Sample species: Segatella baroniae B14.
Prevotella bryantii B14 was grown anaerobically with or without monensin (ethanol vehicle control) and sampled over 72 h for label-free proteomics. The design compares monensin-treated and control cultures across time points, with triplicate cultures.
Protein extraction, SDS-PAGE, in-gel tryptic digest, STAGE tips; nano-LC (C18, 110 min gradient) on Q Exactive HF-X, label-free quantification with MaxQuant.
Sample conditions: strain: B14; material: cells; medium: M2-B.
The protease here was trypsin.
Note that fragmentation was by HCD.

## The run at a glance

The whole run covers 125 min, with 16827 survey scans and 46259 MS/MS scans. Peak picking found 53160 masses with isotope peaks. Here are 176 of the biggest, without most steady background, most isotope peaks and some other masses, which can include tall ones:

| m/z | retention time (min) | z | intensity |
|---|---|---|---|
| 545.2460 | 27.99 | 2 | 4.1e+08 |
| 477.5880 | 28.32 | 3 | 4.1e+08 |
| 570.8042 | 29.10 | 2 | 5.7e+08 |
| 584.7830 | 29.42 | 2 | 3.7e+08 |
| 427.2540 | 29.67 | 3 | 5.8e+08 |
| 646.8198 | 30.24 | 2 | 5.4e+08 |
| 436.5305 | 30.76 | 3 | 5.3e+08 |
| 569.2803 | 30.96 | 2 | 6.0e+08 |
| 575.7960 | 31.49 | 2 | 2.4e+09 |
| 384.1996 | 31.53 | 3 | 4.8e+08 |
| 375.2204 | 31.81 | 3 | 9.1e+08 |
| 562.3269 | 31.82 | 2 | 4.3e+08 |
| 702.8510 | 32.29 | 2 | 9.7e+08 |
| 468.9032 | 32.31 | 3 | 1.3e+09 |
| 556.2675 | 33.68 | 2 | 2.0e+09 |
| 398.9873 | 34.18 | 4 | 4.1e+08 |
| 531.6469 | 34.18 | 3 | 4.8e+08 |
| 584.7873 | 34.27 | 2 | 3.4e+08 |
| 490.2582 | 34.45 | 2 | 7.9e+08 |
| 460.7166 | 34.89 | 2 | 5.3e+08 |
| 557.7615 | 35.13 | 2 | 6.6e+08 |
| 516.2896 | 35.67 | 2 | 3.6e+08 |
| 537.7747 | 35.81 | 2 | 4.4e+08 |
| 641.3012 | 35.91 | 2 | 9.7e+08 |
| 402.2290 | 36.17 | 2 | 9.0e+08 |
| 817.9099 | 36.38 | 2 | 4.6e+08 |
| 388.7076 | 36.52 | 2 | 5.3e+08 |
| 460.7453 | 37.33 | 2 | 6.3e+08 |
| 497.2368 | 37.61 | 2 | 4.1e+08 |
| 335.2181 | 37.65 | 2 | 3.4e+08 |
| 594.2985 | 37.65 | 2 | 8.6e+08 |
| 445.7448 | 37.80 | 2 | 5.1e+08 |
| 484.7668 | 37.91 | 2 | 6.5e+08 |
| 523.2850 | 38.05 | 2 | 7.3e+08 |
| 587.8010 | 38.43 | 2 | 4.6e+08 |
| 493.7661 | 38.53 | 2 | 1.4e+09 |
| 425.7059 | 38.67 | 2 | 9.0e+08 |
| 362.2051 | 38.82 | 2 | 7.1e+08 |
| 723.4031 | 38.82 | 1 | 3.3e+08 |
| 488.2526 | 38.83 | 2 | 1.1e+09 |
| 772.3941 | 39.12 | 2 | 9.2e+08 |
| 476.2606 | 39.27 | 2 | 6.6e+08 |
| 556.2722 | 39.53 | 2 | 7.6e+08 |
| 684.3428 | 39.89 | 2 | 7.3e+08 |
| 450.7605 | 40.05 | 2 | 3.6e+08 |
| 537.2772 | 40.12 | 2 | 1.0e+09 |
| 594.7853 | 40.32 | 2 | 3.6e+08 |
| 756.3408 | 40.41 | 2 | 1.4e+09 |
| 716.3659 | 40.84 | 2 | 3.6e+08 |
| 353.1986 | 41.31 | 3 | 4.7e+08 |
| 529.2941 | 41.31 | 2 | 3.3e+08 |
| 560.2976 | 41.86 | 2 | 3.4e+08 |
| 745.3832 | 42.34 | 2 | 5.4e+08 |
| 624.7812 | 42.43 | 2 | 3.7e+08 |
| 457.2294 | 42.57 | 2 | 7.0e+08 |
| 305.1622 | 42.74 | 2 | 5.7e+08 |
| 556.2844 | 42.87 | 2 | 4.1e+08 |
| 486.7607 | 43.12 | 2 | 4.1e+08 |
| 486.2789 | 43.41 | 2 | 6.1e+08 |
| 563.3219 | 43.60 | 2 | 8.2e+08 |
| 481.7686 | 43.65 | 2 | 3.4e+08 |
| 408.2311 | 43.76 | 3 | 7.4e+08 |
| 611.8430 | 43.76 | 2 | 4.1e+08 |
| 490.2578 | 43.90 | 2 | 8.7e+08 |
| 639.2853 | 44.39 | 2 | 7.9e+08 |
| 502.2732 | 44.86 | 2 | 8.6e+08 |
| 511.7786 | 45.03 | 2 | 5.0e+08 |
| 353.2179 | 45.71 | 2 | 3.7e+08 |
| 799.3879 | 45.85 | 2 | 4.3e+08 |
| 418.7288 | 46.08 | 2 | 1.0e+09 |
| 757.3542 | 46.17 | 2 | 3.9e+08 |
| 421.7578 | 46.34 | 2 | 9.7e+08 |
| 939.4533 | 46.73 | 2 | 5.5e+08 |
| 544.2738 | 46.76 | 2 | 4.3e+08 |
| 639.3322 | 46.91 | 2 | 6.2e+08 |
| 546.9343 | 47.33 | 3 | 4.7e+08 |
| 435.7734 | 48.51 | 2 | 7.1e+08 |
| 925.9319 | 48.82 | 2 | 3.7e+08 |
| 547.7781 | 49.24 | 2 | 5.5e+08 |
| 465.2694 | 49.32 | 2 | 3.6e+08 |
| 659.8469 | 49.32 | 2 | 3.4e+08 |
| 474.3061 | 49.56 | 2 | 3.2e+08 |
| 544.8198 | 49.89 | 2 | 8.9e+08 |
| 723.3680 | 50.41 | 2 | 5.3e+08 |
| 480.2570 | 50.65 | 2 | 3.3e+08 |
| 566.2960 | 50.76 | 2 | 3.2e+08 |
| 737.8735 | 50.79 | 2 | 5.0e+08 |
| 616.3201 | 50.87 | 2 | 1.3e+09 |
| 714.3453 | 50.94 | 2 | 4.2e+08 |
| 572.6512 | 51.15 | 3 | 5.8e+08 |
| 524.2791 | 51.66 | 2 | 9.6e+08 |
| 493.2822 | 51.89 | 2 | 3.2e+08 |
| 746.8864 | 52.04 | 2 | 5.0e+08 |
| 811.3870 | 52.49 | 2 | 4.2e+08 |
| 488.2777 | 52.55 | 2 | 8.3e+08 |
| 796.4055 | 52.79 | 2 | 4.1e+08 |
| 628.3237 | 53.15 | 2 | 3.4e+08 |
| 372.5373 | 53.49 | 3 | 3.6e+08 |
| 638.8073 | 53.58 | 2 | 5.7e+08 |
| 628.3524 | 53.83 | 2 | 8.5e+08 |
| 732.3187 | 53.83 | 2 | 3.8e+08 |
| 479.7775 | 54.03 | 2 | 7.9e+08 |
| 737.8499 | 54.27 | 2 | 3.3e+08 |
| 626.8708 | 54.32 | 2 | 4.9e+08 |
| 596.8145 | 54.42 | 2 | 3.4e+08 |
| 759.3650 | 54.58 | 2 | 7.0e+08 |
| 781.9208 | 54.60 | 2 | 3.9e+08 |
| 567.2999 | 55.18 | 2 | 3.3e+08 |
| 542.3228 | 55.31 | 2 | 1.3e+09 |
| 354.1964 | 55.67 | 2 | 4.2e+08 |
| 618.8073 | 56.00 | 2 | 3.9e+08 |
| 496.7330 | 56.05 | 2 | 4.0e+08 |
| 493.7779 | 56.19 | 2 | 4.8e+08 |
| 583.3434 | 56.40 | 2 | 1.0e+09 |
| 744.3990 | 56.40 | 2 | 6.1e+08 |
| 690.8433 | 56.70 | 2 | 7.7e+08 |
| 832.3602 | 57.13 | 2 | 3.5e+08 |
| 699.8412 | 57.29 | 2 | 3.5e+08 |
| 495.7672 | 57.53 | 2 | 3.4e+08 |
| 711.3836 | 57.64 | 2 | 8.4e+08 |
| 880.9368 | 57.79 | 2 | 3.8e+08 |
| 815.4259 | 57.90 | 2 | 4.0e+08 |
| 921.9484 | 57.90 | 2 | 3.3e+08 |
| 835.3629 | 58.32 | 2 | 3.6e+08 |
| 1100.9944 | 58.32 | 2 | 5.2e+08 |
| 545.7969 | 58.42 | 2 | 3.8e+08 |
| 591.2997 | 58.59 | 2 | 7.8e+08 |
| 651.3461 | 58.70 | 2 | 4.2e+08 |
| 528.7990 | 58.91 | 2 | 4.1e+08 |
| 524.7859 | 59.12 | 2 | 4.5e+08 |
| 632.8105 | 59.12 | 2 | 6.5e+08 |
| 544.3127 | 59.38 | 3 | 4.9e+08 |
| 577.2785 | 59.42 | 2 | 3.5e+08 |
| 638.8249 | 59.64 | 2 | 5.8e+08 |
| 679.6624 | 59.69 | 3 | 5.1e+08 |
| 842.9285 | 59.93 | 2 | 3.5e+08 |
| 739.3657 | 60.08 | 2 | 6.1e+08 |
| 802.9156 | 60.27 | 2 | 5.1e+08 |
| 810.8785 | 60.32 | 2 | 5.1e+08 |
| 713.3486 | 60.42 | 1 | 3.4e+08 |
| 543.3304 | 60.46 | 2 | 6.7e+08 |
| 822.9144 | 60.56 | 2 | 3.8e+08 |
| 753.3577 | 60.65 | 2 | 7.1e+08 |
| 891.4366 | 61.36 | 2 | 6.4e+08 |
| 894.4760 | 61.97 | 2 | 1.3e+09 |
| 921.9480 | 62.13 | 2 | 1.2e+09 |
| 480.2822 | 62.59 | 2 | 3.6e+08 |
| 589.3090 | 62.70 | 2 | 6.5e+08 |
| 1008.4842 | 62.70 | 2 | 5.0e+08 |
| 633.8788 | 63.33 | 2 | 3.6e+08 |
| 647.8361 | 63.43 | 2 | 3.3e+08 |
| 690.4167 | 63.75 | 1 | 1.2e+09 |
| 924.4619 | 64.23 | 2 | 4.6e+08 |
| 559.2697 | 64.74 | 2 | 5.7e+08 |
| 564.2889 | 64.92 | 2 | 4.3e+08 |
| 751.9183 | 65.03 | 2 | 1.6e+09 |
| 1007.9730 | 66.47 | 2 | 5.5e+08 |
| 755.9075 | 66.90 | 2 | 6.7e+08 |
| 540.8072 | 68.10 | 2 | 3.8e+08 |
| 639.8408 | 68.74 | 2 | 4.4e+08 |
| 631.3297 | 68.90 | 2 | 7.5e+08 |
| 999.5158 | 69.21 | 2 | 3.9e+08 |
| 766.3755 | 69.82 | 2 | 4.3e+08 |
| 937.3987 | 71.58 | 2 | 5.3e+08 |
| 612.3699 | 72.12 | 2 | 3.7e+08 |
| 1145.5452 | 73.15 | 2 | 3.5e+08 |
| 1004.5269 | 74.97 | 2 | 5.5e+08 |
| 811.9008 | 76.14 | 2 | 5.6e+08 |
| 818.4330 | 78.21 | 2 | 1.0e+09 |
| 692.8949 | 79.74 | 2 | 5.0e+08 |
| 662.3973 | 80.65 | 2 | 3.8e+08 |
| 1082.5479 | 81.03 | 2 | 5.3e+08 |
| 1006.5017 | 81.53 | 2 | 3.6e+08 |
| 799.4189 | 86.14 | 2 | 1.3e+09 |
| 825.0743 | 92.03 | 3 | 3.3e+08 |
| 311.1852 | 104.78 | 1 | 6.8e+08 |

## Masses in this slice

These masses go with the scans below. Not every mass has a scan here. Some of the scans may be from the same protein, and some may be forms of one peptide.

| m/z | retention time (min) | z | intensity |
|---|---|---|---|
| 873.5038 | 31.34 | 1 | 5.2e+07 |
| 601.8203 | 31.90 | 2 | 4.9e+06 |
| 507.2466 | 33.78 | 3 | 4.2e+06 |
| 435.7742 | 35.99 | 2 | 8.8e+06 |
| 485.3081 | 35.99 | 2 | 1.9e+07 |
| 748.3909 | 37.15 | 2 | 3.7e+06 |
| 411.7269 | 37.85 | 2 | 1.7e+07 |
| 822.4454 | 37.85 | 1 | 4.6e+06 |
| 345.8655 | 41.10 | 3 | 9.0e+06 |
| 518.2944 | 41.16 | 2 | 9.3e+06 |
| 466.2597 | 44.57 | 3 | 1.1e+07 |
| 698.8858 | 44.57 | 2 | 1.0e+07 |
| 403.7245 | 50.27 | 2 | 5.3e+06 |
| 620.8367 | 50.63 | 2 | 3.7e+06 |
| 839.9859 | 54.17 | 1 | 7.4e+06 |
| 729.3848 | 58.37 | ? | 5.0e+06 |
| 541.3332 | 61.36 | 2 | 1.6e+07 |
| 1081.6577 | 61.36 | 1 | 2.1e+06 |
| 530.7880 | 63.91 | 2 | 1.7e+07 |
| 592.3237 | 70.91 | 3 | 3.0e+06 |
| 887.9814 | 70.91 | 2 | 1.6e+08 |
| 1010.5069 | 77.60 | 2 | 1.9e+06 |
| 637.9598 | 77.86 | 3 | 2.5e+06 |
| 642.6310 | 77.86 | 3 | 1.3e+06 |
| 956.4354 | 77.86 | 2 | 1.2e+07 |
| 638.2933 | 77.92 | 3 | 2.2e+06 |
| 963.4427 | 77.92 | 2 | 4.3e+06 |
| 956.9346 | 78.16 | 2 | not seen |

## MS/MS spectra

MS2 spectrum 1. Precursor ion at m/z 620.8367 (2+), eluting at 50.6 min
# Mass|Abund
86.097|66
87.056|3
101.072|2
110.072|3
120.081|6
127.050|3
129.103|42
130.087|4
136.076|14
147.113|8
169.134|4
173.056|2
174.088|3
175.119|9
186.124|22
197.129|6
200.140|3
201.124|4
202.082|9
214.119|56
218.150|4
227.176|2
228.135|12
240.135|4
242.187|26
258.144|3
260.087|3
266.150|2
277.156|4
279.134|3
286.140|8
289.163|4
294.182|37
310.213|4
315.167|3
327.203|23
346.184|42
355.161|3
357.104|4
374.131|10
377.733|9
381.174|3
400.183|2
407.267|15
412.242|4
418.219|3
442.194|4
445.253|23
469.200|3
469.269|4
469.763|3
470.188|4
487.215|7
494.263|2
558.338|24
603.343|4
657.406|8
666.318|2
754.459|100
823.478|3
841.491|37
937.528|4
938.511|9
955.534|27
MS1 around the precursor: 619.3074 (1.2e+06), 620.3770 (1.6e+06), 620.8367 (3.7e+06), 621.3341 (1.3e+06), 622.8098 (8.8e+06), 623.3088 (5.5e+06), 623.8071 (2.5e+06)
Hits:
* GDINSPVLVGGGR (confidence 99%)
From: Large ribosomal subunit protein uL4 (rplD, D8E060, Segatella baroniae)
Fragment assignments: [(86.097, "immonium L/I"), (87.056, "immonium N"), (169.134, "internal PV-CO"), (173.056, "b2"), (174.088, "internal NS-CO"), (175.119, "y1"), (197.129, "internal PV"), (200.140, "internal IN-CO"), (202.082, "internal NS"), (214.119, "internal VGG"), (228.135, "internal IN"), (258.144, "a3"), (286.140, "b3"), (289.163, "y3"), (310.213, "internal PVL"), (315.167, "internal INS"), (327.203, "internal LVGG"), (346.184, "y4"), (377.733, "y8++"), (400.183, "b4"), (412.242, "y9-H2O++"), (445.253, "y5"), (469.200, "b5-H2O"), (469.269, "y10-H2O++"), (470.188, "b5-NH3"), (487.215, "b5"), (558.338, "y6"), (657.406, "y7"), (754.459, "y8"), (823.478, "y9-H2O"), (841.491, "y9"), (937.528, "y10-H2O"), (938.511, "y10-NH3"), (955.534, "y10")]

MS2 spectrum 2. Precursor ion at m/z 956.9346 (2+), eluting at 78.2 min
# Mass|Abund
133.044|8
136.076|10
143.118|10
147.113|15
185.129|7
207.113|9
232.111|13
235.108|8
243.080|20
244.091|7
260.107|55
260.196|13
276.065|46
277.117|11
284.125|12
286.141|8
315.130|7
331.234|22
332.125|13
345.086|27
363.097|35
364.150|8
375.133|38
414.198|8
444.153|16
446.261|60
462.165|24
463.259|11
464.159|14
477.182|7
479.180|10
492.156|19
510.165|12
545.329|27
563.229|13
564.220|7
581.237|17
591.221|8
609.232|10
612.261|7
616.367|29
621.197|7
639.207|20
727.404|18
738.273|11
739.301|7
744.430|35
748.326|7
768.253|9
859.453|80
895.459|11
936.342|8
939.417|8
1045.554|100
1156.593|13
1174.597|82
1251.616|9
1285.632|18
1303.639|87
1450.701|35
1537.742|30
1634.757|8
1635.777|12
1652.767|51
Hits:
* VC[+57.0215]DSFEESVDQAVDALK at M+1 (confidence 99%)
From: Ribosomal subunit interface protein (raiA, D8DU26, Segatella baroniae)
Fragment assignments: [(133.044, "immonium C(cam)"), (147.113, "y1"), (185.129, "internal AL"), (207.113, "internal SF-CO"), (232.111, "a2"), (235.108, "internal SF"), (244.091, "internal DQ"), (260.107, "b2"), (260.196, "y2"), (276.065, "internal C[+57.0215]D"), (277.117, "internal FE"), (286.141, "internal AVD"), (315.130, "internal DQA"), (331.234, "y3"), (345.086, "internal C[+57.0215]DS-H2O"), (363.097, "internal C[+57.0215]DS"), (364.150, "internal SFE"), (375.133, "b3"), (414.198, "internal VDQA"), (444.153, "b4-H2O"), (446.261, "y4"), (462.165, "b4"), (479.180, "internal DSFE"), (510.165, "internal C[+57.0215]DSF"), (545.329, "y5"), (581.237, "a5"), (591.221, "b5-H2O"), (609.232, "b5"), (616.367, "y6"), (727.404, "y7-NH3"), (738.273, "b6"), (744.430, "y7"), (859.453, "y8"), (936.342, "b8-H2O"), (1045.554, "y10"), (1156.593, "y11-H2O"), (1174.597, "y11"), (1285.632, "y12-H2O"), (1303.639, "y12"), (1450.701, "y13"), (1537.742, "y14"), (1634.757, "y15-H2O"), (1652.767, "y15")]

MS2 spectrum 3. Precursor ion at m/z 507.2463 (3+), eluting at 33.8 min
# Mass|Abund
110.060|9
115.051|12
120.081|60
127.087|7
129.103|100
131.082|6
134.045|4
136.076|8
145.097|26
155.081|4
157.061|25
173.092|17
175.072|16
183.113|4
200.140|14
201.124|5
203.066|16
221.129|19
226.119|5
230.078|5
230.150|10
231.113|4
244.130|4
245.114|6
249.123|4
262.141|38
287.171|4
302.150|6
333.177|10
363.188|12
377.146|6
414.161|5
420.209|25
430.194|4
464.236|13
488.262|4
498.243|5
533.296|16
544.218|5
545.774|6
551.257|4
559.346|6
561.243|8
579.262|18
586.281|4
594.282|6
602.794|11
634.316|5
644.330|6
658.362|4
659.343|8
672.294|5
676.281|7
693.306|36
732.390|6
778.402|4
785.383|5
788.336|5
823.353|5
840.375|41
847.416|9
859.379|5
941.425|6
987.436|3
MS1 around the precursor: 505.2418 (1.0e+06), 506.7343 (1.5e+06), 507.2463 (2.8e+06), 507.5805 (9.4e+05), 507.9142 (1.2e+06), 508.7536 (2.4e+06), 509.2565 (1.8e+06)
Hits: no confident match

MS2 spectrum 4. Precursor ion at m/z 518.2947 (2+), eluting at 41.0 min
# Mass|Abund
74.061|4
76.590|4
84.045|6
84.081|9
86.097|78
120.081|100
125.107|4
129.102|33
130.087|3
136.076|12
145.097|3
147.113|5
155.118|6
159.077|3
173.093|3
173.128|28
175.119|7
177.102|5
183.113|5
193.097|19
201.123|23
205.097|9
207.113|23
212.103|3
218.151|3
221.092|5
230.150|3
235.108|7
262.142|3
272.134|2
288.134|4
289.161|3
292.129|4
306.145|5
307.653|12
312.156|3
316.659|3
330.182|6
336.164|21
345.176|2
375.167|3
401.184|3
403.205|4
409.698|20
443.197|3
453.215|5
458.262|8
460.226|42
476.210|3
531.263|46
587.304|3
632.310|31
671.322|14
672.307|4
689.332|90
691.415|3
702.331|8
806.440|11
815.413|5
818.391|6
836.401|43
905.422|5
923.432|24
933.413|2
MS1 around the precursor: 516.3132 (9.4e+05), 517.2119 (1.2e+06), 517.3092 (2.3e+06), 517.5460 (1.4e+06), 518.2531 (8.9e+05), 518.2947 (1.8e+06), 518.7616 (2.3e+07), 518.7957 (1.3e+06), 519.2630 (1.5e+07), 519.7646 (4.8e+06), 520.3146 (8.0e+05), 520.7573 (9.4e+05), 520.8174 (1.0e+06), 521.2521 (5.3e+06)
Hits:
* TKDFVNIAK (confidence 95%)
From: Large ribosomal subunit protein uL4 (rplD, D8E060, Segatella baroniae)
Fragment assignments: [(74.061, "a1"), (84.081, "immonium K-NH3"), (86.097, "immonium L/I"), (120.081, "immonium F"), (129.102, "y1-H2O"), (130.087, "y1-NH3"), (147.113, "y1"), (201.123, "y2-NH3"), (218.151, "y2"), (230.150, "b2"), (345.176, "b3"), (691.415, "y6"), (806.440, "y7")]
Likely co-fragmented peptide: LSFGTAGNNR, 2+, precursor 518.76. Ions: y1 175.119, y2 289.161, y3 403.205, y4 460.226, y5 531.263, y6 632.310, y7 689.332, y8 836.401, y9 923.432

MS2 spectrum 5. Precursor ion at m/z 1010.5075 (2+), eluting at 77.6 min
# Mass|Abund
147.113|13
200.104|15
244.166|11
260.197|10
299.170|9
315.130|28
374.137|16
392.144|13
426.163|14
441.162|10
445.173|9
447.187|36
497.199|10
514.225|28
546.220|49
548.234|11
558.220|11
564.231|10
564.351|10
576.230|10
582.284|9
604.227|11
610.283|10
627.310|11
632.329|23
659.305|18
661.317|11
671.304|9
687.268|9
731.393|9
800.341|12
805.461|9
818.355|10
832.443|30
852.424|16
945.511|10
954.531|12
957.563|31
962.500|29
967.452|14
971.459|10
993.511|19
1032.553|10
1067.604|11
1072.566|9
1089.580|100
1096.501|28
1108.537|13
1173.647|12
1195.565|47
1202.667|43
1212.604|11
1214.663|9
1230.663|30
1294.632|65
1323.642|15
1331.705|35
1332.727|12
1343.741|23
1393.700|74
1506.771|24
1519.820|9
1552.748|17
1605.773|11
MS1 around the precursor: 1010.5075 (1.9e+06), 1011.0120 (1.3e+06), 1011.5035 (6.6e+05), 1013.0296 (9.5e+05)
Hits:
* AQENAIVVVEDFNFEAPK (confidence 99%)
From: Large ribosomal subunit protein uL4 (rplD, D8E060, Segatella baroniae)
Fragment assignments: [(147.113, "y1"), (200.104, "b2"), (244.166, "y2"), (299.170, "internal NAI"), (315.130, "internal ENA"), (374.137, "internal EDF-H2O"), (392.144, "internal EDF"), (426.163, "b4-NH3"), (497.199, "b5-NH3"), (514.225, "b5"), (610.283, "b6-NH3"), (627.310, "b6"), (852.424, "y7"), (967.452, "y8"), (1096.501, "y9"), (1195.565, "y10"), (1294.632, "y11"), (1393.700, "y12"), (1506.771, "y13")]

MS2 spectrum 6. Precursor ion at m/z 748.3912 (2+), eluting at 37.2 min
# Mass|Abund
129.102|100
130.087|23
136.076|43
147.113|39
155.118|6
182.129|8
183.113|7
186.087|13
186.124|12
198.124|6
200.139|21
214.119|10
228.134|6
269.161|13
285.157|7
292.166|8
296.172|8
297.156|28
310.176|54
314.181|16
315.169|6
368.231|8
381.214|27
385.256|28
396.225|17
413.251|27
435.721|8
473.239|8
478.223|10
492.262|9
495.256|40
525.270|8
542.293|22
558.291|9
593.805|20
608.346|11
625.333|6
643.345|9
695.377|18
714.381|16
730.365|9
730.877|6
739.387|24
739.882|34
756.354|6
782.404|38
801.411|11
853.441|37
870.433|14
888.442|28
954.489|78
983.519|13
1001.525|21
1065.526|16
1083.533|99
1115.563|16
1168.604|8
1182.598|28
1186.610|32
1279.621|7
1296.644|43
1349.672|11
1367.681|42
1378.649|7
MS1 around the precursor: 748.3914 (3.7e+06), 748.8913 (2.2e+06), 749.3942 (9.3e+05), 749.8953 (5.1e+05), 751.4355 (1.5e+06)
Hits:
* KANVETASSINAYK (confidence 99%)
From: Large ribosomal subunit protein uL4 (rplD, D8E060, Segatella baroniae)
Fragment assignments: [(129.102, "y1-H2O"), (130.087, "y1-NH3"), (136.076, "immonium Y"), (147.113, "y1"), (182.129, "b2-H2O"), (183.113, "b2-NH3"), (186.087, "internal AN"), (186.124, "internal NV-CO"), (200.139, "b2"), (214.119, "internal NV"), (228.134, "internal IN"), (285.157, "internal ANV"), (292.166, "y2-H2O"), (296.172, "b3-H2O"), (297.156, "b3-NH3"), (310.176, "y2"), (314.181, "b3"), (315.169, "internal SIN"), (381.214, "y3"), (385.256, "a4"), (396.225, "b4-NH3"), (413.251, "b4"), (435.721, "b9-H2O++"), (492.262, "b10-H2O++"), (495.256, "y4"), (525.270, "b5-NH3"), (542.293, "b5"), (558.291, "b11++"), (593.805, "b12++"), (608.346, "y5"), (625.333, "b6-H2O"), (643.345, "b6"), (695.377, "y6"), (714.381, "b7"), (739.387, "parent-H2O++"), (739.882, "parent-NH3++"), (782.404, "y7"), (801.411, "b8"), (853.441, "y8"), (870.433, "b9-H2O"), (888.442, "b9"), (954.489, "y9"), (983.519, "b10-H2O"), (1001.525, "b10"), (1065.526, "y10-H2O"), (1083.533, "y10"), (1115.563, "b11"), (1168.604, "b12-H2O"), (1182.598, "y11"), (1186.610, "b12"), (1279.621, "y12-NH3"), (1296.644, "y12"), (1349.672, "b13"), (1367.681, "y13")]

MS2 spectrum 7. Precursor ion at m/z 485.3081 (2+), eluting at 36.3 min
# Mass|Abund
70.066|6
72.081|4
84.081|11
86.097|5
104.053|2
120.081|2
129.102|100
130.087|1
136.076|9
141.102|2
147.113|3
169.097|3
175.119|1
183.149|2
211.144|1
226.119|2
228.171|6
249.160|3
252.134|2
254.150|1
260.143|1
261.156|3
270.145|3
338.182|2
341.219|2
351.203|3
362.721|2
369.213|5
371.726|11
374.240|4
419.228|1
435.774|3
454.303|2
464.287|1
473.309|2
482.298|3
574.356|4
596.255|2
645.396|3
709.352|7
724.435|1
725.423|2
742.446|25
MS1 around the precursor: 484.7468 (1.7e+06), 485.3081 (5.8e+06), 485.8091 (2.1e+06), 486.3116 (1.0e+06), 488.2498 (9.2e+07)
Hits:
* VKPATVLNK (confidence 99%)
From: Ribosomal subunit interface protein (raiA, D8DU26, Segatella baroniae)
Fragment assignments: [(70.066, "immonium P"), (72.081, "immonium V"), (84.081, "immonium K-NH3"), (86.097, "immonium L/I"), (129.102, "y1-H2O"), (130.087, "y1-NH3"), (147.113, "y1"), (211.144, "b2-NH3"), (228.171, "b2"), (249.160, "b5++"), (252.134, "internal PAT-H2O"), (261.156, "y2"), (270.145, "internal PAT"), (362.721, "y7-H2O++"), (369.213, "internal PATV"), (371.726, "y7++"), (374.240, "y3"), (435.774, "y8++"), (473.309, "y4"), (482.298, "internal PATVL"), (574.356, "y5"), (645.396, "y6"), (724.435, "y7-H2O"), (725.423, "y7-NH3"), (742.446, "y7")]

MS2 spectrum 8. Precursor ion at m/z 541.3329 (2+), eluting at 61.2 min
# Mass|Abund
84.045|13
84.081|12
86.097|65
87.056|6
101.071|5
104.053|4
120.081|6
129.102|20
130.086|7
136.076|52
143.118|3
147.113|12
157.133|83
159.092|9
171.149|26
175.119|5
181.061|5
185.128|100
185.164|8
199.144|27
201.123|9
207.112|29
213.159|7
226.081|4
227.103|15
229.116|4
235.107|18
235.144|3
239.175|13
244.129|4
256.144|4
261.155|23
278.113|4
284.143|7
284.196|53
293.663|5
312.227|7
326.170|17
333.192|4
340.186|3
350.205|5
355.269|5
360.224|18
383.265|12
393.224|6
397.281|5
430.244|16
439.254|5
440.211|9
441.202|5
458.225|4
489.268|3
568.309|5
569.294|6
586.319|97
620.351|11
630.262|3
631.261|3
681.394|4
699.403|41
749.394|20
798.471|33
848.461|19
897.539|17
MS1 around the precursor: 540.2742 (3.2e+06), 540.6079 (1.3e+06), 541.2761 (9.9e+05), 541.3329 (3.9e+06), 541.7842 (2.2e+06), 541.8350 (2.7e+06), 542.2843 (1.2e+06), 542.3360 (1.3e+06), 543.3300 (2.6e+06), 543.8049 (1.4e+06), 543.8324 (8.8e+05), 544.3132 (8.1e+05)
Hits:
* ALVVLPEVNK (confidence 99%)
From: Large ribosomal subunit protein uL4 (rplD, D8E060, Segatella baroniae)
Fragment assignments: [(84.045, "immonium E-H2O"), (84.081, "immonium K-NH3"), (86.097, "immonium L/I"), (87.056, "immonium N"), (129.102, "y1-H2O"), (130.086, "y1-NH3"), (147.113, "y1"), (157.133, "a2"), (171.149, "internal VV-CO"), (185.128, "b2"), (185.164, "internal LV-CO"), (199.144, "internal VV"), (201.123, "internal EV-CO"), (213.159, "internal LV"), (227.103, "internal PE"), (229.116, "internal EV"), (244.129, "y2-NH3"), (261.155, "y2"), (284.196, "b3"), (293.663, "y5++"), (312.227, "internal LVV"), (326.170, "internal PEV"), (340.186, "internal LPE"), (350.205, "y6++"), (355.269, "a4"), (360.224, "y3"), (383.265, "b4"), (439.254, "internal VLPE"), (440.211, "internal PEVN"), (489.268, "y4"), (568.309, "y5-H2O"), (569.294, "y5-NH3"), (586.319, "y5"), (681.394, "y6-H2O"), (699.403, "y6"), (798.471, "y7"), (897.539, "y8")]
Likely co-fragmented peptide: AYVENIFAR, 2+, precursor 541.78. Ions: y1 175.119, b2 235.107, y3 393.224, y5 620.351, y6 749.394, y7 848.461

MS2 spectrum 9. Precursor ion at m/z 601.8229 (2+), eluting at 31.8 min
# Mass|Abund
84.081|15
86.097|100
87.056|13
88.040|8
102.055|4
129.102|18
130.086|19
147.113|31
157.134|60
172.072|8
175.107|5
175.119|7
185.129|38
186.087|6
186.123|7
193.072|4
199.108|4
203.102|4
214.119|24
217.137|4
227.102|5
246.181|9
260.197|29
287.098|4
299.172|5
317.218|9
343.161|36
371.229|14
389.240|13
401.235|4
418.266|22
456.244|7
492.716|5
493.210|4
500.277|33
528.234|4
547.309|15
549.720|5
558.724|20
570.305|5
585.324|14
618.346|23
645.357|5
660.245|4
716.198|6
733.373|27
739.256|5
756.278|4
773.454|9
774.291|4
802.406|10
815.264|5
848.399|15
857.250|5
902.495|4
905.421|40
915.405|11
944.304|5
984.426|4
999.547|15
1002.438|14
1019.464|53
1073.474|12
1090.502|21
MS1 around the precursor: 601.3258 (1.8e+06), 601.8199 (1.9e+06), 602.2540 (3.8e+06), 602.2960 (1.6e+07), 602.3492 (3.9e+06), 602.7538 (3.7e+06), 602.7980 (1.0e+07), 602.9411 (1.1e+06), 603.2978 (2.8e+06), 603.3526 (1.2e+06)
Hits: none found
Part of the spectrum fits: LANGDDAETAVK, 2+, precursor 602.30. Ions: y1 147.113, b2 185.129, y2 246.181, b3 299.172, y3 317.218, y4 418.266, y5 547.309, y6 618.346, y7 733.373, y8 848.399, y9 905.421, y10 1019.464, y11 1090.502

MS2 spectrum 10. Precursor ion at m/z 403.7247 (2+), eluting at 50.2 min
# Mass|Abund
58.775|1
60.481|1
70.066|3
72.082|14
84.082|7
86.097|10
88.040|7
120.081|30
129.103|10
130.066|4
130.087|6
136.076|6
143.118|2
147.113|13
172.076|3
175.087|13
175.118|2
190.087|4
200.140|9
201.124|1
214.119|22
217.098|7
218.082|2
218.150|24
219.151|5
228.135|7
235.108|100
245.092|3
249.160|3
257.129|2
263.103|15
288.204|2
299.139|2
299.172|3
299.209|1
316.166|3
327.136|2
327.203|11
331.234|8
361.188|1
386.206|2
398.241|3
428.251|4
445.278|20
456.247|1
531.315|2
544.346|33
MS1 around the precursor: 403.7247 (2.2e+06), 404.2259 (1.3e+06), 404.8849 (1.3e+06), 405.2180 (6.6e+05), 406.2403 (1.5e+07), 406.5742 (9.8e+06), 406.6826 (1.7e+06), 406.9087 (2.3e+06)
Hits:
* DFVNIAK (confidence 99%)
From: Large ribosomal subunit protein uL4 (rplD, D8E060, Segatella baroniae)
Fragment assignments: [(72.082, "immonium V"), (84.082, "immonium K-NH3"), (86.097, "immonium L/I"), (88.040, "a1"), (120.081, "immonium F"), (129.103, "y1-H2O"), (130.087, "y1-NH3"), (147.113, "y1"), (200.140, "y2-H2O"), (201.124, "y2-NH3"), (214.119, "internal VN"), (218.150, "y2"), (228.135, "internal NI"), (235.108, "a2"), (245.092, "b2-H2O"), (263.103, "b2"), (299.172, "internal NIA"), (327.203, "internal VNI"), (331.234, "y3"), (361.188, "internal FVN"), (398.241, "internal VNIA"), (428.251, "y4-NH3"), (445.278, "y4"), (544.346, "y5")]

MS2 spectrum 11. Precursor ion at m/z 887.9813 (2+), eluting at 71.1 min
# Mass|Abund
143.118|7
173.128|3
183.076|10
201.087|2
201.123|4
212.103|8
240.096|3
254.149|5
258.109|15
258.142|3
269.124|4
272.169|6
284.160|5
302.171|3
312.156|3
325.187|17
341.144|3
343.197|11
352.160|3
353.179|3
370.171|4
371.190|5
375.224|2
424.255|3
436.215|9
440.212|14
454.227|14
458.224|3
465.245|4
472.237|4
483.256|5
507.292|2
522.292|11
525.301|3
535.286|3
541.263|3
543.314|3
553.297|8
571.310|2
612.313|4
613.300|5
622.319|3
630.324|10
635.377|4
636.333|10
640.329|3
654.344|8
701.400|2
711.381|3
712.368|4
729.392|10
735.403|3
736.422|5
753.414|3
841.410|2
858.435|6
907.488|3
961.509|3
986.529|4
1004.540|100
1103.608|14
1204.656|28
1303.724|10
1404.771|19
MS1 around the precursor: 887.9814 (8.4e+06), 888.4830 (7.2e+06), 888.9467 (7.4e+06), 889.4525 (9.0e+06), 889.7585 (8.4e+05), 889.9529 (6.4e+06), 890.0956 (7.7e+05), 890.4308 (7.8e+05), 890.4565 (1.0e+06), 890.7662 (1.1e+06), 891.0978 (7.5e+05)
Hits:
* EAGITVTVPGNTLFVEK (confidence 99%)
From: Ribosomal subunit interface protein (raiA, D8DU26, Segatella baroniae)
Fragment assignments: [(173.128, "internal TV-CO"), (183.076, "b2-H2O"), (201.087, "b2"), (201.123, "internal TV"), (240.096, "b3-H2O"), (254.149, "internal VPG"), (258.109, "b3"), (258.142, "y2-H2O"), (269.124, "internal PGN"), (284.160, "internal TVT-H2O"), (302.171, "internal TVT"), (343.197, "a4"), (353.179, "b4-H2O"), (370.171, "internal PGNT"), (371.190, "b4"), (375.224, "y3"), (454.227, "b5-H2O"), (472.237, "b5"), (483.256, "internal PGNTL"), (522.292, "y4"), (543.314, "a6"), (553.297, "b6-H2O"), (571.310, "b6"), (630.324, "internal PGNTLF"), (635.377, "y5"), (654.344, "b7-H2O"), (736.422, "y6"), (753.414, "b8-H2O"), (907.488, "y8"), (986.529, "y9-H2O"), (1004.540, "y9"), (1103.608, "y10"), (1204.656, "y11"), (1303.724, "y12"), (1404.771, "y13")]

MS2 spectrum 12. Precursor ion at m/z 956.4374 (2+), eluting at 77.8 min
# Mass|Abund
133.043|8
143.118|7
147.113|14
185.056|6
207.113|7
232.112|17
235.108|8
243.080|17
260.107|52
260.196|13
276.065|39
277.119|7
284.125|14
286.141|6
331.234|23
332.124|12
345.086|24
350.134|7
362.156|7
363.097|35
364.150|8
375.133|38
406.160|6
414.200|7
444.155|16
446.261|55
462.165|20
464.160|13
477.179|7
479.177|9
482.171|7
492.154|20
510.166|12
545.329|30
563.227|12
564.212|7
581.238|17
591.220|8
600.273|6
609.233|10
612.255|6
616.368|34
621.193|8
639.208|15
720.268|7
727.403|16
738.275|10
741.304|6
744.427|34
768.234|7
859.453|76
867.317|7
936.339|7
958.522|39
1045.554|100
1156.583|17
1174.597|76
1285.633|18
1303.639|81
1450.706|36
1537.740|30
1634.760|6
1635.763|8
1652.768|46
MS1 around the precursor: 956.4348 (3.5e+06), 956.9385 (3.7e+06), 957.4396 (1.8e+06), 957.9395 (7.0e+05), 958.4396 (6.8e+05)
Hits:
* VC[+57.0215]DSFEESVDQAVDALK (confidence 99%)
From: Ribosomal subunit interface protein (raiA, D8DU26, Segatella baroniae)
Fragment assignments: [(133.043, "immonium C(cam)"), (147.113, "y1"), (207.113, "internal SF-CO"), (232.112, "a2"), (235.108, "internal SF"), (260.107, "b2"), (260.196, "y2"), (276.065, "internal C[+57.0215]D"), (277.119, "internal FE"), (286.141, "internal AVD"), (331.234, "y3"), (332.124, "internal DSF-H2O"), (345.086, "internal C[+57.0215]DS-H2O"), (350.134, "internal DSF"), (363.097, "internal C[+57.0215]DS"), (364.150, "internal SFE"), (375.133, "b3"), (406.160, "internal FEE"), (414.200, "internal VDQA"), (444.155, "b4-H2O"), (446.261, "y4"), (462.165, "b4"), (479.177, "internal DSFE"), (510.166, "internal C[+57.0215]DSF"), (545.329, "y5"), (581.238, "a5"), (591.220, "b5-H2O"), (609.233, "b5"), (616.368, "y6"), (720.268, "b6-H2O"), (727.403, "y7-NH3"), (738.275, "b6"), (744.427, "y7"), (859.453, "y8"), (867.317, "b7"), (936.339, "b8-H2O"), (958.522, "y9"), (1045.554, "y10"), (1156.583, "y11-H2O"), (1174.597, "y11"), (1285.633, "y12-H2O"), (1303.639, "y12"), (1450.706, "y13"), (1537.740, "y14"), (1634.760, "y15-H2O"), (1635.763, "y15-H2O 13C"), (1652.768, "y15")]

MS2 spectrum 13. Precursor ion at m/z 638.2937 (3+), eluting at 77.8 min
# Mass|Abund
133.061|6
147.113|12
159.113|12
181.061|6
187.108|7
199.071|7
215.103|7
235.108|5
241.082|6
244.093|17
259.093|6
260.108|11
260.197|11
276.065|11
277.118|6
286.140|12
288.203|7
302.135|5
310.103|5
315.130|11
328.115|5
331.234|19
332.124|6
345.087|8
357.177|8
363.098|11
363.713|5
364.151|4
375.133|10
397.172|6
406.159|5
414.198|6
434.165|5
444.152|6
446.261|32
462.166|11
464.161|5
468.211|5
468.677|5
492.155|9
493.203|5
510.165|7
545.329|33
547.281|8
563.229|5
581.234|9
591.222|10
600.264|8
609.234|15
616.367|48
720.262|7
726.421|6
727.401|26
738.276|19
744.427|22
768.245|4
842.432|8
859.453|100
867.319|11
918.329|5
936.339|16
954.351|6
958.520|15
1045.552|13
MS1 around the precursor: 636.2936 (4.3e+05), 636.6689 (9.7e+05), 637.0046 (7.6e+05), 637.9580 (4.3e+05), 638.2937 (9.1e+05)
Hits:
* VC[+57.0215]DSFEESVDQAVDALK at M+1 (confidence 99%)
From: Ribosomal subunit interface protein (raiA, D8DU26, Segatella baroniae)
Fragment assignments: [(147.113, "y1"), (159.113, "internal SV-CO"), (187.108, "internal SV"), (215.103, "internal VD"), (235.108, "internal SF"), (241.082, "internal EE-H2O"), (244.093, "internal DQ"), (259.093, "internal EE"), (260.108, "b2"), (260.197, "y2"), (276.065, "internal C[+57.0215]D"), (277.118, "internal FE"), (286.140, "internal AVD"), (302.135, "internal SVD"), (315.130, "internal DQA"), (331.234, "y3"), (345.087, "internal C[+57.0215]DS-H2O"), (357.177, "internal AVDA"), (363.098, "internal C[+57.0215]DS"), (363.713, "y7-H2O++"), (364.151, "internal SFE"), (375.133, "b3"), (406.159, "internal FEE"), (414.198, "internal VDQA"), (444.152, "b4-H2O"), (446.261, "y4"), (462.166, "b4"), (510.165, "internal C[+57.0215]DSF"), (545.329, "y5"), (591.222, "b5-H2O"), (609.234, "b5"), (616.367, "y6"), (720.262, "b6-H2O"), (726.421, "y7-H2O"), (727.401, "y7-NH3"), (738.276, "b6"), (744.427, "y7"), (842.432, "y8-NH3"), (859.453, "y8"), (867.319, "b7"), (936.339, "b8-H2O"), (954.351, "b8"), (958.520, "y9"), (1045.552, "y10")]

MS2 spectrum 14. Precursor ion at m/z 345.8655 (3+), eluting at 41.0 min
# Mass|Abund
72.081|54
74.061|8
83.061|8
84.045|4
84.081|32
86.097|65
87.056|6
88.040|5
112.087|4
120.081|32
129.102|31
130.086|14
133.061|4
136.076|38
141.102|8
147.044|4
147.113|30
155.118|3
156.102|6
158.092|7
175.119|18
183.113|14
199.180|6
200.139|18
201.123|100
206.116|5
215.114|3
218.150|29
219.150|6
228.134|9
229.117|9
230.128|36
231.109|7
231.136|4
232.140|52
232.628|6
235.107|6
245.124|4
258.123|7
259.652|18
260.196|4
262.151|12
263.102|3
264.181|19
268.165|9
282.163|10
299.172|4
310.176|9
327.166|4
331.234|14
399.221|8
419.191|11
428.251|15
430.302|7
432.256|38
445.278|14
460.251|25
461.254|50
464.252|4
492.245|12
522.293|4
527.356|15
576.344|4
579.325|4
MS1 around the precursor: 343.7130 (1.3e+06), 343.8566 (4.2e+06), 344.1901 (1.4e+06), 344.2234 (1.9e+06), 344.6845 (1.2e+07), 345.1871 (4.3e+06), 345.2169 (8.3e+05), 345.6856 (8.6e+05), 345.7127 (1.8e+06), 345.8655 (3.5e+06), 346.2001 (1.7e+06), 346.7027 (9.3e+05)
Against scan 10, the neutral mass is about 229.14 Da heavier. Recurring here: scan 10's y1, y2, y3 and y4. Moved by the same mass: that scan's b2 to 492.245 (b4 here).
Hits:
* TKDFVNIAK (confidence 99%)
From: Large ribosomal subunit protein uL4 (rplD, D8E060, Segatella baroniae)
Fragment assignments: [(72.081, "immonium V"), (74.061, "y1++"), (84.081, "immonium K-NH3"), (86.097, "immonium L/I"), (87.056, "immonium N"), (88.040, "immonium D"), (120.081, "immonium F"), (129.102, "y1-H2O"), (130.086, "y1-NH3"), (147.113, "y1"), (200.139, "y2-H2O"), (201.123, "y2-NH3"), (218.150, "y2"), (299.172, "internal NIA"), (327.166, "b3-H2O"), (331.234, "y3"), (428.251, "y4-NH3"), (445.278, "y4"), (464.252, "a4"), (492.245, "b4")]

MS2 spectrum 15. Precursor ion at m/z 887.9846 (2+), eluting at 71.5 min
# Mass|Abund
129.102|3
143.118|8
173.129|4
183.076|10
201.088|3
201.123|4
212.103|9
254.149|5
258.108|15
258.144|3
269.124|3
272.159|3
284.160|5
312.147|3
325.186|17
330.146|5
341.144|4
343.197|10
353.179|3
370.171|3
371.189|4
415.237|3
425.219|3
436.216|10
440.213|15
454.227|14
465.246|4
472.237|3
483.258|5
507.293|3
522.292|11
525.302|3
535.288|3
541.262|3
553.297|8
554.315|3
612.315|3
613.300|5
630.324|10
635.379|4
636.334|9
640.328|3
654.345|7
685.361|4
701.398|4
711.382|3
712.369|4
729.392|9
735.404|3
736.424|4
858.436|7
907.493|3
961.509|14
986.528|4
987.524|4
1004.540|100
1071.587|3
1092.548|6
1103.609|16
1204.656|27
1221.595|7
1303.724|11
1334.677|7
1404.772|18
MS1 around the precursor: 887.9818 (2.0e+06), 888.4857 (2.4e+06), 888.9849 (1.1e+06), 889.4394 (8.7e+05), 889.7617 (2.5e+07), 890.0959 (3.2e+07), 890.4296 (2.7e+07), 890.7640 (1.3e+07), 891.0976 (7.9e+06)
Same precursor as scan 11 and at about the same time. Recurring here: that scan's y5, y6, y8, y9, y10, y11, y12 and y13.
Hits:
* EAGITVTVPGNTLFVEK (confidence 99%)
From: Ribosomal subunit interface protein (raiA, D8DU26, Segatella baroniae)
Fragment assignments: [(129.102, "y1-H2O"), (173.129, "internal TV-CO"), (183.076, "b2-H2O"), (201.088, "b2"), (201.123, "internal TV"), (254.149, "internal VPG"), (258.108, "b3"), (258.144, "y2-H2O"), (269.124, "internal PGN"), (272.159, "internal GIT"), (343.197, "a4"), (353.179, "b4-H2O"), (370.171, "internal PGNT"), (371.189, "b4"), (454.227, "b5-H2O"), (472.237, "b5"), (483.258, "internal PGNTL"), (522.292, "y4"), (553.297, "b6-H2O"), (630.324, "internal PGNTLF"), (635.379, "y5"), (654.345, "b7-H2O"), (736.424, "y6"), (907.493, "y8"), (986.528, "y9-H2O"), (987.524, "y9-H2O 13C"), (1004.540, "y9"), (1103.609, "y10"), (1204.656, "y11"), (1303.724, "y12"), (1404.772, "y13")]
Likely co-fragmented peptide: MPTIIEMPYNNVVQK, 2+, precursor 888.95. Ions: b3 330.146, b6 685.361, y6 701.398, y8 961.509, y9 1092.548, y10 1221.595, y11 1334.677

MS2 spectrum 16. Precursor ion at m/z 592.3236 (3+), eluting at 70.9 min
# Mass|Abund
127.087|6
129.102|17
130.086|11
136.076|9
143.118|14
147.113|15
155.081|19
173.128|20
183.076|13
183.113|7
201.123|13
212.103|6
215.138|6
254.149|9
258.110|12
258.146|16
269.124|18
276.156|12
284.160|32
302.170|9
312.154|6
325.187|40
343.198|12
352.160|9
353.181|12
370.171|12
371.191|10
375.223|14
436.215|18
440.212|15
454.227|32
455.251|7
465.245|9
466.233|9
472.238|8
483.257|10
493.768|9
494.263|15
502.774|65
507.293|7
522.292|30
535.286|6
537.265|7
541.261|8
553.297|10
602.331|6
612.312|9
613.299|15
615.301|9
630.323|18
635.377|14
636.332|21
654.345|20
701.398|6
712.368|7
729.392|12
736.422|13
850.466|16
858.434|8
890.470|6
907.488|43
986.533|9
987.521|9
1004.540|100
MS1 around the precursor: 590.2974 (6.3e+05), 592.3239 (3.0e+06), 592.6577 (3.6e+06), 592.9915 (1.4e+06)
Same neutral mass as scan 11, at another charge and at about the same time. The peaks in common include scan 11's b4, b5, y3, y4, y5, y6, y8 and y9.
Hits:
* EAGITVTVPGNTLFVEK (confidence 99%)
From: Ribosomal subunit interface protein (raiA, D8DU26, Segatella baroniae)
Fragment assignments: [(127.087, "internal PG-CO"), (129.102, "y1-H2O"), (130.086, "y1-NH3"), (147.113, "y1"), (155.081, "internal PG"), (173.128, "internal TV-CO"), (183.076, "b2-H2O"), (183.113, "internal TV-H2O"), (201.123, "internal TV"), (215.138, "internal IT"), (254.149, "internal VPG"), (258.110, "b3"), (258.146, "y2-H2O"), (269.124, "internal PGN"), (276.156, "y2"), (284.160, "internal TVT-H2O"), (302.170, "internal TVT"), (343.198, "a4"), (353.181, "b4-H2O"), (370.171, "internal PGNT"), (371.191, "b4"), (375.223, "y3"), (454.227, "b5-H2O"), (472.238, "b5"), (483.257, "internal PGNTL"), (493.768, "y9-H2O++"), (494.263, "y9-NH3++"), (502.774, "y9++"), (522.292, "y4"), (553.297, "b6-H2O"), (630.323, "internal PGNTLF"), (635.377, "y5"), (654.345, "b7-H2O"), (736.422, "y6"), (850.466, "y7"), (907.488, "y8"), (986.533, "y9-H2O"), (987.521, "y9-NH3"), (1004.540, "y9")]

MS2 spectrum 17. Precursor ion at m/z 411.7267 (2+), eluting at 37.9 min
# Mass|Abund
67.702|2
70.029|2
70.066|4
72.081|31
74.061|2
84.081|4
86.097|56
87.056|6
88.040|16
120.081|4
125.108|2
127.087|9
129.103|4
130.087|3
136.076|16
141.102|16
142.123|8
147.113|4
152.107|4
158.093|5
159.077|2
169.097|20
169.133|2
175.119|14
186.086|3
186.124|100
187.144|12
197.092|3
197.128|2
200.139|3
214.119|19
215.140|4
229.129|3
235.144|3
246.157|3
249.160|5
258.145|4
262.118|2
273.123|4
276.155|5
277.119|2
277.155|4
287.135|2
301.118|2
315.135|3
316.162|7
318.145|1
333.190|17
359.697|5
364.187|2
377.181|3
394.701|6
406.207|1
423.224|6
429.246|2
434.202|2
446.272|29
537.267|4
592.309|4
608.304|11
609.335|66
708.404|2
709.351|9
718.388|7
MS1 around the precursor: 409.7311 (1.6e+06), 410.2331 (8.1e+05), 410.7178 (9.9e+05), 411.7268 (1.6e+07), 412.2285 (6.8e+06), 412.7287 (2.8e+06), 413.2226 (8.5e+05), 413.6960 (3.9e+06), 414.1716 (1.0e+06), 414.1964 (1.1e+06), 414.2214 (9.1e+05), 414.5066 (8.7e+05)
Hits:
* NVYLSAR (confidence 99%)
From: Large ribosomal subunit protein uL4 (rplD, D8E060, Segatella baroniae)
Fragment assignments: [(72.081, "immonium V"), (86.097, "immonium L/I"), (87.056, "a1"), (136.076, "immonium Y"), (158.093, "y1-NH3"), (159.077, "internal SA"), (175.119, "y1"), (186.124, "a2"), (197.092, "b2-NH3"), (214.119, "b2"), (229.129, "y2-NH3"), (246.157, "y2"), (249.160, "internal YL-CO"), (277.155, "internal YL"), (316.162, "y3-NH3"), (333.190, "y3"), (364.187, "internal YLS"), (377.181, "b3"), (429.246, "y4-NH3"), (446.272, "y4"), (592.309, "y5-NH3"), (609.335, "y5"), (708.404, "y6")]
Likely co-fragmented peptide: LTANFEK, 2+, precursor 411.72. Ions: y1 147.113, b2 215.140, y2 276.155, y3 423.224, y4 537.267, y5 608.304, y6 709.351

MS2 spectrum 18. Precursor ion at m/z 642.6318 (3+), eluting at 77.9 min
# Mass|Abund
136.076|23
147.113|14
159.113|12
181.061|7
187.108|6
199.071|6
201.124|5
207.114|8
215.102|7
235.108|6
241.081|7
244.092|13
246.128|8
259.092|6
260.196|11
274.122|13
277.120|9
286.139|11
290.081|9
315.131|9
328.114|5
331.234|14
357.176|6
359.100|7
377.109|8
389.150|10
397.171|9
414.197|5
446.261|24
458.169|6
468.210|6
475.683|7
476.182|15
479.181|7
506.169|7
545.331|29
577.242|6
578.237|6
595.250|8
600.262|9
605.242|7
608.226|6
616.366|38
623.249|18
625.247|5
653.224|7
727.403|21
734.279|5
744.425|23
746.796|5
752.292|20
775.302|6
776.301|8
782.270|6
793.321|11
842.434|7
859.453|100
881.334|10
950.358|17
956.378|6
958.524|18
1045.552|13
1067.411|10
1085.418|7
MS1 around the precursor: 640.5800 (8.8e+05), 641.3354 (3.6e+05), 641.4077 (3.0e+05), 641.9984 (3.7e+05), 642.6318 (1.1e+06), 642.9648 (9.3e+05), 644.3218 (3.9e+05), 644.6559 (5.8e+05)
Relative to scan 12, the neutral mass is about 14.01 Da heavier. Shared peaks include that scan's y3, y4, y5, y6, y7, y8, y9 and y10. Moved by the same mass: scan 12's b2 to 274.122, b3 to 389.150, b4 to 476.182, b5 to 623.249, b6 to 752.292.
Hits:
* VC[+71.0371]DSFEESVDQAVDALK (confidence 75%)
From: Ribosomal subunit interface protein (raiA, D8DU26, Segatella baroniae), if the peptide is right
Fragment assignments: [(147.113, "y1"), (159.113, "internal SV-CO"), (187.108, "internal SV"), (207.114, "internal SF-CO"), (215.102, "internal VD"), (235.108, "internal SF"), (241.081, "internal EE-H2O"), (244.092, "internal DQ"), (246.128, "a2"), (259.092, "internal EE"), (260.196, "y2"), (274.122, "b2"), (277.120, "internal FE"), (286.139, "internal AVD"), (290.081, "internal C[+71.0371]D"), (315.131, "internal DQA"), (331.234, "y3"), (357.176, "internal AVDA"), (359.100, "internal C[+71.0371]DS-H2O"), (377.109, "internal C[+71.0371]DS"), (389.150, "b3"), (414.197, "internal VDQA"), (446.261, "y4"), (458.169, "b4-H2O"), (476.182, "b4"), (479.181, "internal DSFE"), (545.331, "y5"), (595.250, "a5"), (605.242, "b5-H2O"), (616.366, "y6"), (623.249, "b5"), (727.403, "y7-NH3"), (734.279, "b6-H2O"), (744.425, "y7"), (752.292, "b6"), (859.453, "y8"), (881.334, "b7"), (950.358, "b8-H2O"), (958.524, "y9"), (1045.552, "y10")]

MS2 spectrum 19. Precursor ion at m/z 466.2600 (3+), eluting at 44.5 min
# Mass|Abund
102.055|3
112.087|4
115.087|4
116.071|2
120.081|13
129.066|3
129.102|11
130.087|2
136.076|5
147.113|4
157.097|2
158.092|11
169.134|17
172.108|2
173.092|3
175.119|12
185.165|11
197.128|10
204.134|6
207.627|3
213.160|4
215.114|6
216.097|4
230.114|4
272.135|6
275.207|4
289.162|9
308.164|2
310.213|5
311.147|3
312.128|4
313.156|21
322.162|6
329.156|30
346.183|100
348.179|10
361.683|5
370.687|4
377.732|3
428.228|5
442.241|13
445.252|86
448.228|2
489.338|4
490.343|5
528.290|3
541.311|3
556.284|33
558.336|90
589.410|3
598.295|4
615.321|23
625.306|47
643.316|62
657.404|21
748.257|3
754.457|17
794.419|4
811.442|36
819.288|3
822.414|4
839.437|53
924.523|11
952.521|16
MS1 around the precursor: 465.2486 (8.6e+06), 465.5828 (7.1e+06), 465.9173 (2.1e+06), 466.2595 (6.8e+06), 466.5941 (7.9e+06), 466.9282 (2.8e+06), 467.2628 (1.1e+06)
Compared with scan 1, this peptide measures about 156.10 Da heavier. Shared peaks include scan 1's y1, y3, y4, y5, y6, y7, y8 and y8++. Moved by the same mass: that scan's b2 to 329.156 (b3 here), b3 to 442.241 (b4 here), b4 to 556.284 (b5 here), b5 to 643.316 (b6 here).
Hits:
* RGDINSPVLVGGGR (confidence 99%)
From: Large ribosomal subunit protein uL4 (rplD, D8E060, Segatella baroniae)
Fragment assignments: [(112.087, "immonium R-NH3"), (129.102, "internal VG-CO"), (157.097, "internal VG"), (158.092, "y1-NH3"), (169.134, "internal PV-CO"), (175.119, "y1"), (185.165, "internal VL-CO"), (197.128, "internal PV"), (213.160, "internal VL"), (215.114, "y2-NH3"), (272.135, "y3-NH3"), (289.162, "y3"), (310.213, "internal PVL"), (311.147, "b3-H2O"), (312.128, "b3-NH3"), (313.156, "b6-H2O++"), (322.162, "b6++"), (329.156, "b3"), (346.183, "y4"), (361.683, "b7-H2O++"), (370.687, "b7++"), (377.732, "y8++"), (428.228, "y5-NH3"), (442.241, "b4"), (445.252, "y5"), (528.290, "a5"), (541.311, "y6-NH3"), (556.284, "b5"), (558.336, "y6"), (615.321, "a6"), (625.306, "b6-H2O"), (643.316, "b6"), (657.404, "y7"), (754.457, "y8"), (811.442, "a8"), (822.414, "b8-NH3"), (839.437, "b8"), (924.523, "a9"), (952.521, "b9")]

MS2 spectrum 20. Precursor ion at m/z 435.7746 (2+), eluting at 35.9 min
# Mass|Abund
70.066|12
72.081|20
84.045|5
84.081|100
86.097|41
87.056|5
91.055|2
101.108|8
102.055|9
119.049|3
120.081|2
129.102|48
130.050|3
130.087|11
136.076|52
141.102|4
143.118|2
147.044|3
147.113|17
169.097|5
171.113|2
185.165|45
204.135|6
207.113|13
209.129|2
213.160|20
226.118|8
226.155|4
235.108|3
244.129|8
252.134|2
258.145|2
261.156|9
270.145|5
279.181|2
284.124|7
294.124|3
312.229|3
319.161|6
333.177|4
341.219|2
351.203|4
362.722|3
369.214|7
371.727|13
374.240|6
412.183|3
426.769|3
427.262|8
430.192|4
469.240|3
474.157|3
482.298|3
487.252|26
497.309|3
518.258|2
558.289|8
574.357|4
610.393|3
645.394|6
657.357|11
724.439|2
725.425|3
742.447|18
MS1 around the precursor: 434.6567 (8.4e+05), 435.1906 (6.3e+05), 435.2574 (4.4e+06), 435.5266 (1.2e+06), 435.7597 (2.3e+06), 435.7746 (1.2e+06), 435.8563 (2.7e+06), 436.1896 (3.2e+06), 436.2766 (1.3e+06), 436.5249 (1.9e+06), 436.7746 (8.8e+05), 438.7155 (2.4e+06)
Against scan 7, the neutral mass is about 99.07 Da lighter. The two peak together, so the shorter may have broken off the longer in the ion source. Recurring here: that scan's y1, y2, y3, y5, y6, y7 and y7++.
Hits:
* KPATVLNK (confidence 99%)
From: Ribosomal subunit interface protein (raiA, D8DU26, Segatella baroniae)
Fragment assignments: [(70.066, "immonium P"), (72.081, "immonium V"), (84.081, "immonium K-NH3"), (86.097, "immonium L/I"), (87.056, "immonium N"), (101.108, "a1"), (129.102, "y1-H2O"), (130.087, "y1-NH3"), (147.113, "y1"), (209.129, "b2-NH3"), (226.155, "b2"), (244.129, "y2-NH3"), (252.134, "internal PAT-H2O"), (261.156, "y2"), (270.145, "internal PAT"), (279.181, "b3-H2O"), (362.722, "b7++"), (369.214, "internal PATV"), (371.727, "y7++"), (374.240, "y3"), (426.769, "parent-H2O++"), (427.262, "parent-NH3++"), (482.298, "internal PATVL"), (497.309, "b5"), (574.357, "y5"), (610.393, "b6"), (645.394, "y6"), (724.439, "b7"), (725.425, "y7-NH3"), (742.447, "y7")]

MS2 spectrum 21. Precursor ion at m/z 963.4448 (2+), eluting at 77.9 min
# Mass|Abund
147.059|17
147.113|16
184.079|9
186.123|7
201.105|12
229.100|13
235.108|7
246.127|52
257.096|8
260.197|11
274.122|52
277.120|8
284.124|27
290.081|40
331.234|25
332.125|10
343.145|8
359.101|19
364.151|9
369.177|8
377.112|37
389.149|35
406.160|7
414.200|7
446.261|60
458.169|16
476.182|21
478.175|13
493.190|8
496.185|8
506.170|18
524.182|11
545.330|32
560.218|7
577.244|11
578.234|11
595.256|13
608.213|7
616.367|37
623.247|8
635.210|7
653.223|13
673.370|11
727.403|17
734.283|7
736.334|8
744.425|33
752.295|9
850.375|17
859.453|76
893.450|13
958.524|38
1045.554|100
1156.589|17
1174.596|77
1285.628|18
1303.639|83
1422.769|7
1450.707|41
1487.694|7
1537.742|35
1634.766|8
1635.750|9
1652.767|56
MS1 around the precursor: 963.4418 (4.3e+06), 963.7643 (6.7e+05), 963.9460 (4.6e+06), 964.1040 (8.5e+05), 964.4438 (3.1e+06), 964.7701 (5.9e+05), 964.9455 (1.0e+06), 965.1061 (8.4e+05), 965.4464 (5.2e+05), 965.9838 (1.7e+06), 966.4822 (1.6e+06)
Against scan 12, this peptide measures about 14.01 Da heavier. Recurring here: scan 12's y8, y9, y10, y11, y12, y13, y14 and y15. Moved by the same mass: scan 12's b2 to 274.122, b3 to 389.149, b4 to 476.182, b5 to 623.247, b6 to 752.295.
Hits:
* VC[+71.0371]DSFEESVDQAVDALK (confidence 75%)
From: Ribosomal subunit interface protein (raiA, D8DU26, Segatella baroniae), if the peptide is right
Fragment assignments: [(147.113, "y1"), (235.108, "internal SF"), (246.127, "a2"), (260.197, "y2"), (274.122, "b2"), (277.120, "internal FE"), (290.081, "internal C[+71.0371]D"), (331.234, "y3"), (359.101, "internal C[+71.0371]DS-H2O"), (364.151, "internal SFE"), (377.112, "internal C[+71.0371]DS"), (389.149, "b3"), (406.160, "internal FEE"), (414.200, "internal VDQA"), (446.261, "y4"), (458.169, "b4-H2O"), (476.182, "b4"), (493.190, "internal SFEE"), (524.182, "internal C[+71.0371]DSF"), (545.330, "y5"), (595.256, "a5"), (616.367, "y6"), (623.247, "b5"), (727.403, "y7-NH3"), (734.283, "b6-H2O"), (744.425, "y7"), (752.295, "b6"), (859.453, "y8"), (958.524, "y9"), (1045.554, "y10"), (1156.589, "y11-H2O"), (1174.596, "y11"), (1285.628, "y12-H2O"), (1303.639, "y12"), (1450.707, "y13"), (1537.742, "y14"), (1634.766, "y15-H2O"), (1635.750, "y15-NH3"), (1652.767, "y15")]

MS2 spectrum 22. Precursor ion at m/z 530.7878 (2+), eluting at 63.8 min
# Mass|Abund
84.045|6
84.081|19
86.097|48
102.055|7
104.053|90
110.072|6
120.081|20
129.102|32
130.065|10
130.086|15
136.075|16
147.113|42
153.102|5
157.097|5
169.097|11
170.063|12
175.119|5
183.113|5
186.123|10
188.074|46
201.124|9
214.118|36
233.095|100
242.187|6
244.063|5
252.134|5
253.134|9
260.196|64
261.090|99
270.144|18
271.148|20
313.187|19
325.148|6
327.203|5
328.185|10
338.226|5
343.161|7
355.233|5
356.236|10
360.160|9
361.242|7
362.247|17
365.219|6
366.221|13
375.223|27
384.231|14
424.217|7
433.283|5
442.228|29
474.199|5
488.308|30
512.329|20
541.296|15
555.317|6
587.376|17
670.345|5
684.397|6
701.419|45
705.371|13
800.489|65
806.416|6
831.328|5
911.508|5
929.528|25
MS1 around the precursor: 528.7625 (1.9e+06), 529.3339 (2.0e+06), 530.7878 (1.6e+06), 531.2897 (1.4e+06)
Hits:
* MEVNVLDIK (confidence 99%)
From: Large ribosomal subunit protein uL4 (rplD, D8E060, Segatella baroniae)
Fragment assignments: [(84.045, "immonium E-H2O"), (84.081, "immonium K-NH3"), (86.097, "immonium L/I"), (102.055, "immonium E"), (104.053, "immonium M"), (129.102, "y1-H2O"), (130.086, "y1-NH3"), (147.113, "y1"), (186.123, "internal VN-CO"), (214.118, "internal VN"), (233.095, "a2"), (242.187, "y2-H2O"), (260.196, "y2"), (261.090, "b2"), (313.187, "internal VNV"), (325.148, "internal EVN-H2O"), (327.203, "internal NVL"), (328.185, "internal VLD"), (343.161, "internal EVN"), (360.160, "b3"), (375.223, "y3"), (442.228, "internal EVNV"), (474.199, "b4"), (488.308, "y4"), (587.376, "y5"), (684.397, "y6-NH3"), (701.419, "y6"), (800.489, "y7"), (929.528, "y8")]

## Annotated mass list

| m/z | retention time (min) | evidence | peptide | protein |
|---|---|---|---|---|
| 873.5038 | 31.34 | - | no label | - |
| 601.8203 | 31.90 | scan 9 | no label | - |
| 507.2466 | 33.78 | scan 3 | no label | - |
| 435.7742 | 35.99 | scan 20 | KPATVLNK | raiA |
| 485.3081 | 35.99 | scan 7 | VKPATVLNK | raiA |
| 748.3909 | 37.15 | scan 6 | KANVETASSINAYK | rplD |
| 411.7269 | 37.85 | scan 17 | NVYLSAR | rplD |
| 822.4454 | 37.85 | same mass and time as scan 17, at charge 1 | NVYLSAR | rplD |
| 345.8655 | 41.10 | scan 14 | TKDFVNIAK | rplD |
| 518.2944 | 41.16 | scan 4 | TKDFVNIAK | rplD |
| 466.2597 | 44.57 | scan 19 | RGDINSPVLVGGGR | rplD |
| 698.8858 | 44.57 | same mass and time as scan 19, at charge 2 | RGDINSPVLVGGGR | rplD |
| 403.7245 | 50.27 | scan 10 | DFVNIAK | rplD |
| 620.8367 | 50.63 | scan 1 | GDINSPVLVGGGR | rplD |
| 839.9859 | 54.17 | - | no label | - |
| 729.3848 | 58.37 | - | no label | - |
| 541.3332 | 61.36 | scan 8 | ALVVLPEVNK | rplD |
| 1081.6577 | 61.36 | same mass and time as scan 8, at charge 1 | ALVVLPEVNK | rplD |
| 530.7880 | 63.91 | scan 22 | MEVNVLDIK | rplD |
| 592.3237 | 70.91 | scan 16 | EAGITVTVPGNTLFVEK | raiA |
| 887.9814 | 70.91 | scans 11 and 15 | EAGITVTVPGNTLFVEK | raiA |
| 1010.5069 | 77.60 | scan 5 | AQENAIVVVEDFNFEAPK | rplD |
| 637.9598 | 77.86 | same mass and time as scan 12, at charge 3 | VC[+57.0215]DSFEESVDQAVDALK | raiA |
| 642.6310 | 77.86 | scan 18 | VC[+71.0371]DSFEESVDQAVDALK (uncertain) | raiA, if the peptide is right |
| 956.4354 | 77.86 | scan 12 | VC[+57.0215]DSFEESVDQAVDALK | raiA |
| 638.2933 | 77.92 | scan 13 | VC[+57.0215]DSFEESVDQAVDALK at M+1 | raiA |
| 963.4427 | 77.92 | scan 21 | VC[+71.0371]DSFEESVDQAVDALK (uncertain) | raiA, if the peptide is right |
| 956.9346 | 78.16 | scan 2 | VC[+57.0215]DSFEESVDQAVDALK at M+1 | raiA |

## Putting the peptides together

- Scans 1, 4, 5, 6, 8, 10, 14, 17, 19 and 22: 9 peptides of Large ribosomal subunit protein uL4 (rplD, D8E060, Segatella baroniae). These scans cover residues 1-9, 75-88, 118-144, 153-169 and 173-186 of its 209 residues.
- Scans 2, 7, 11, 12, 13, 15, 16 and 20: 4 peptides of Ribosomal subunit interface protein (raiA, D8DU26, Segatella baroniae). These scans cover residues 44-86 of its 99 residues. Scans 18 and 21 may belong here too.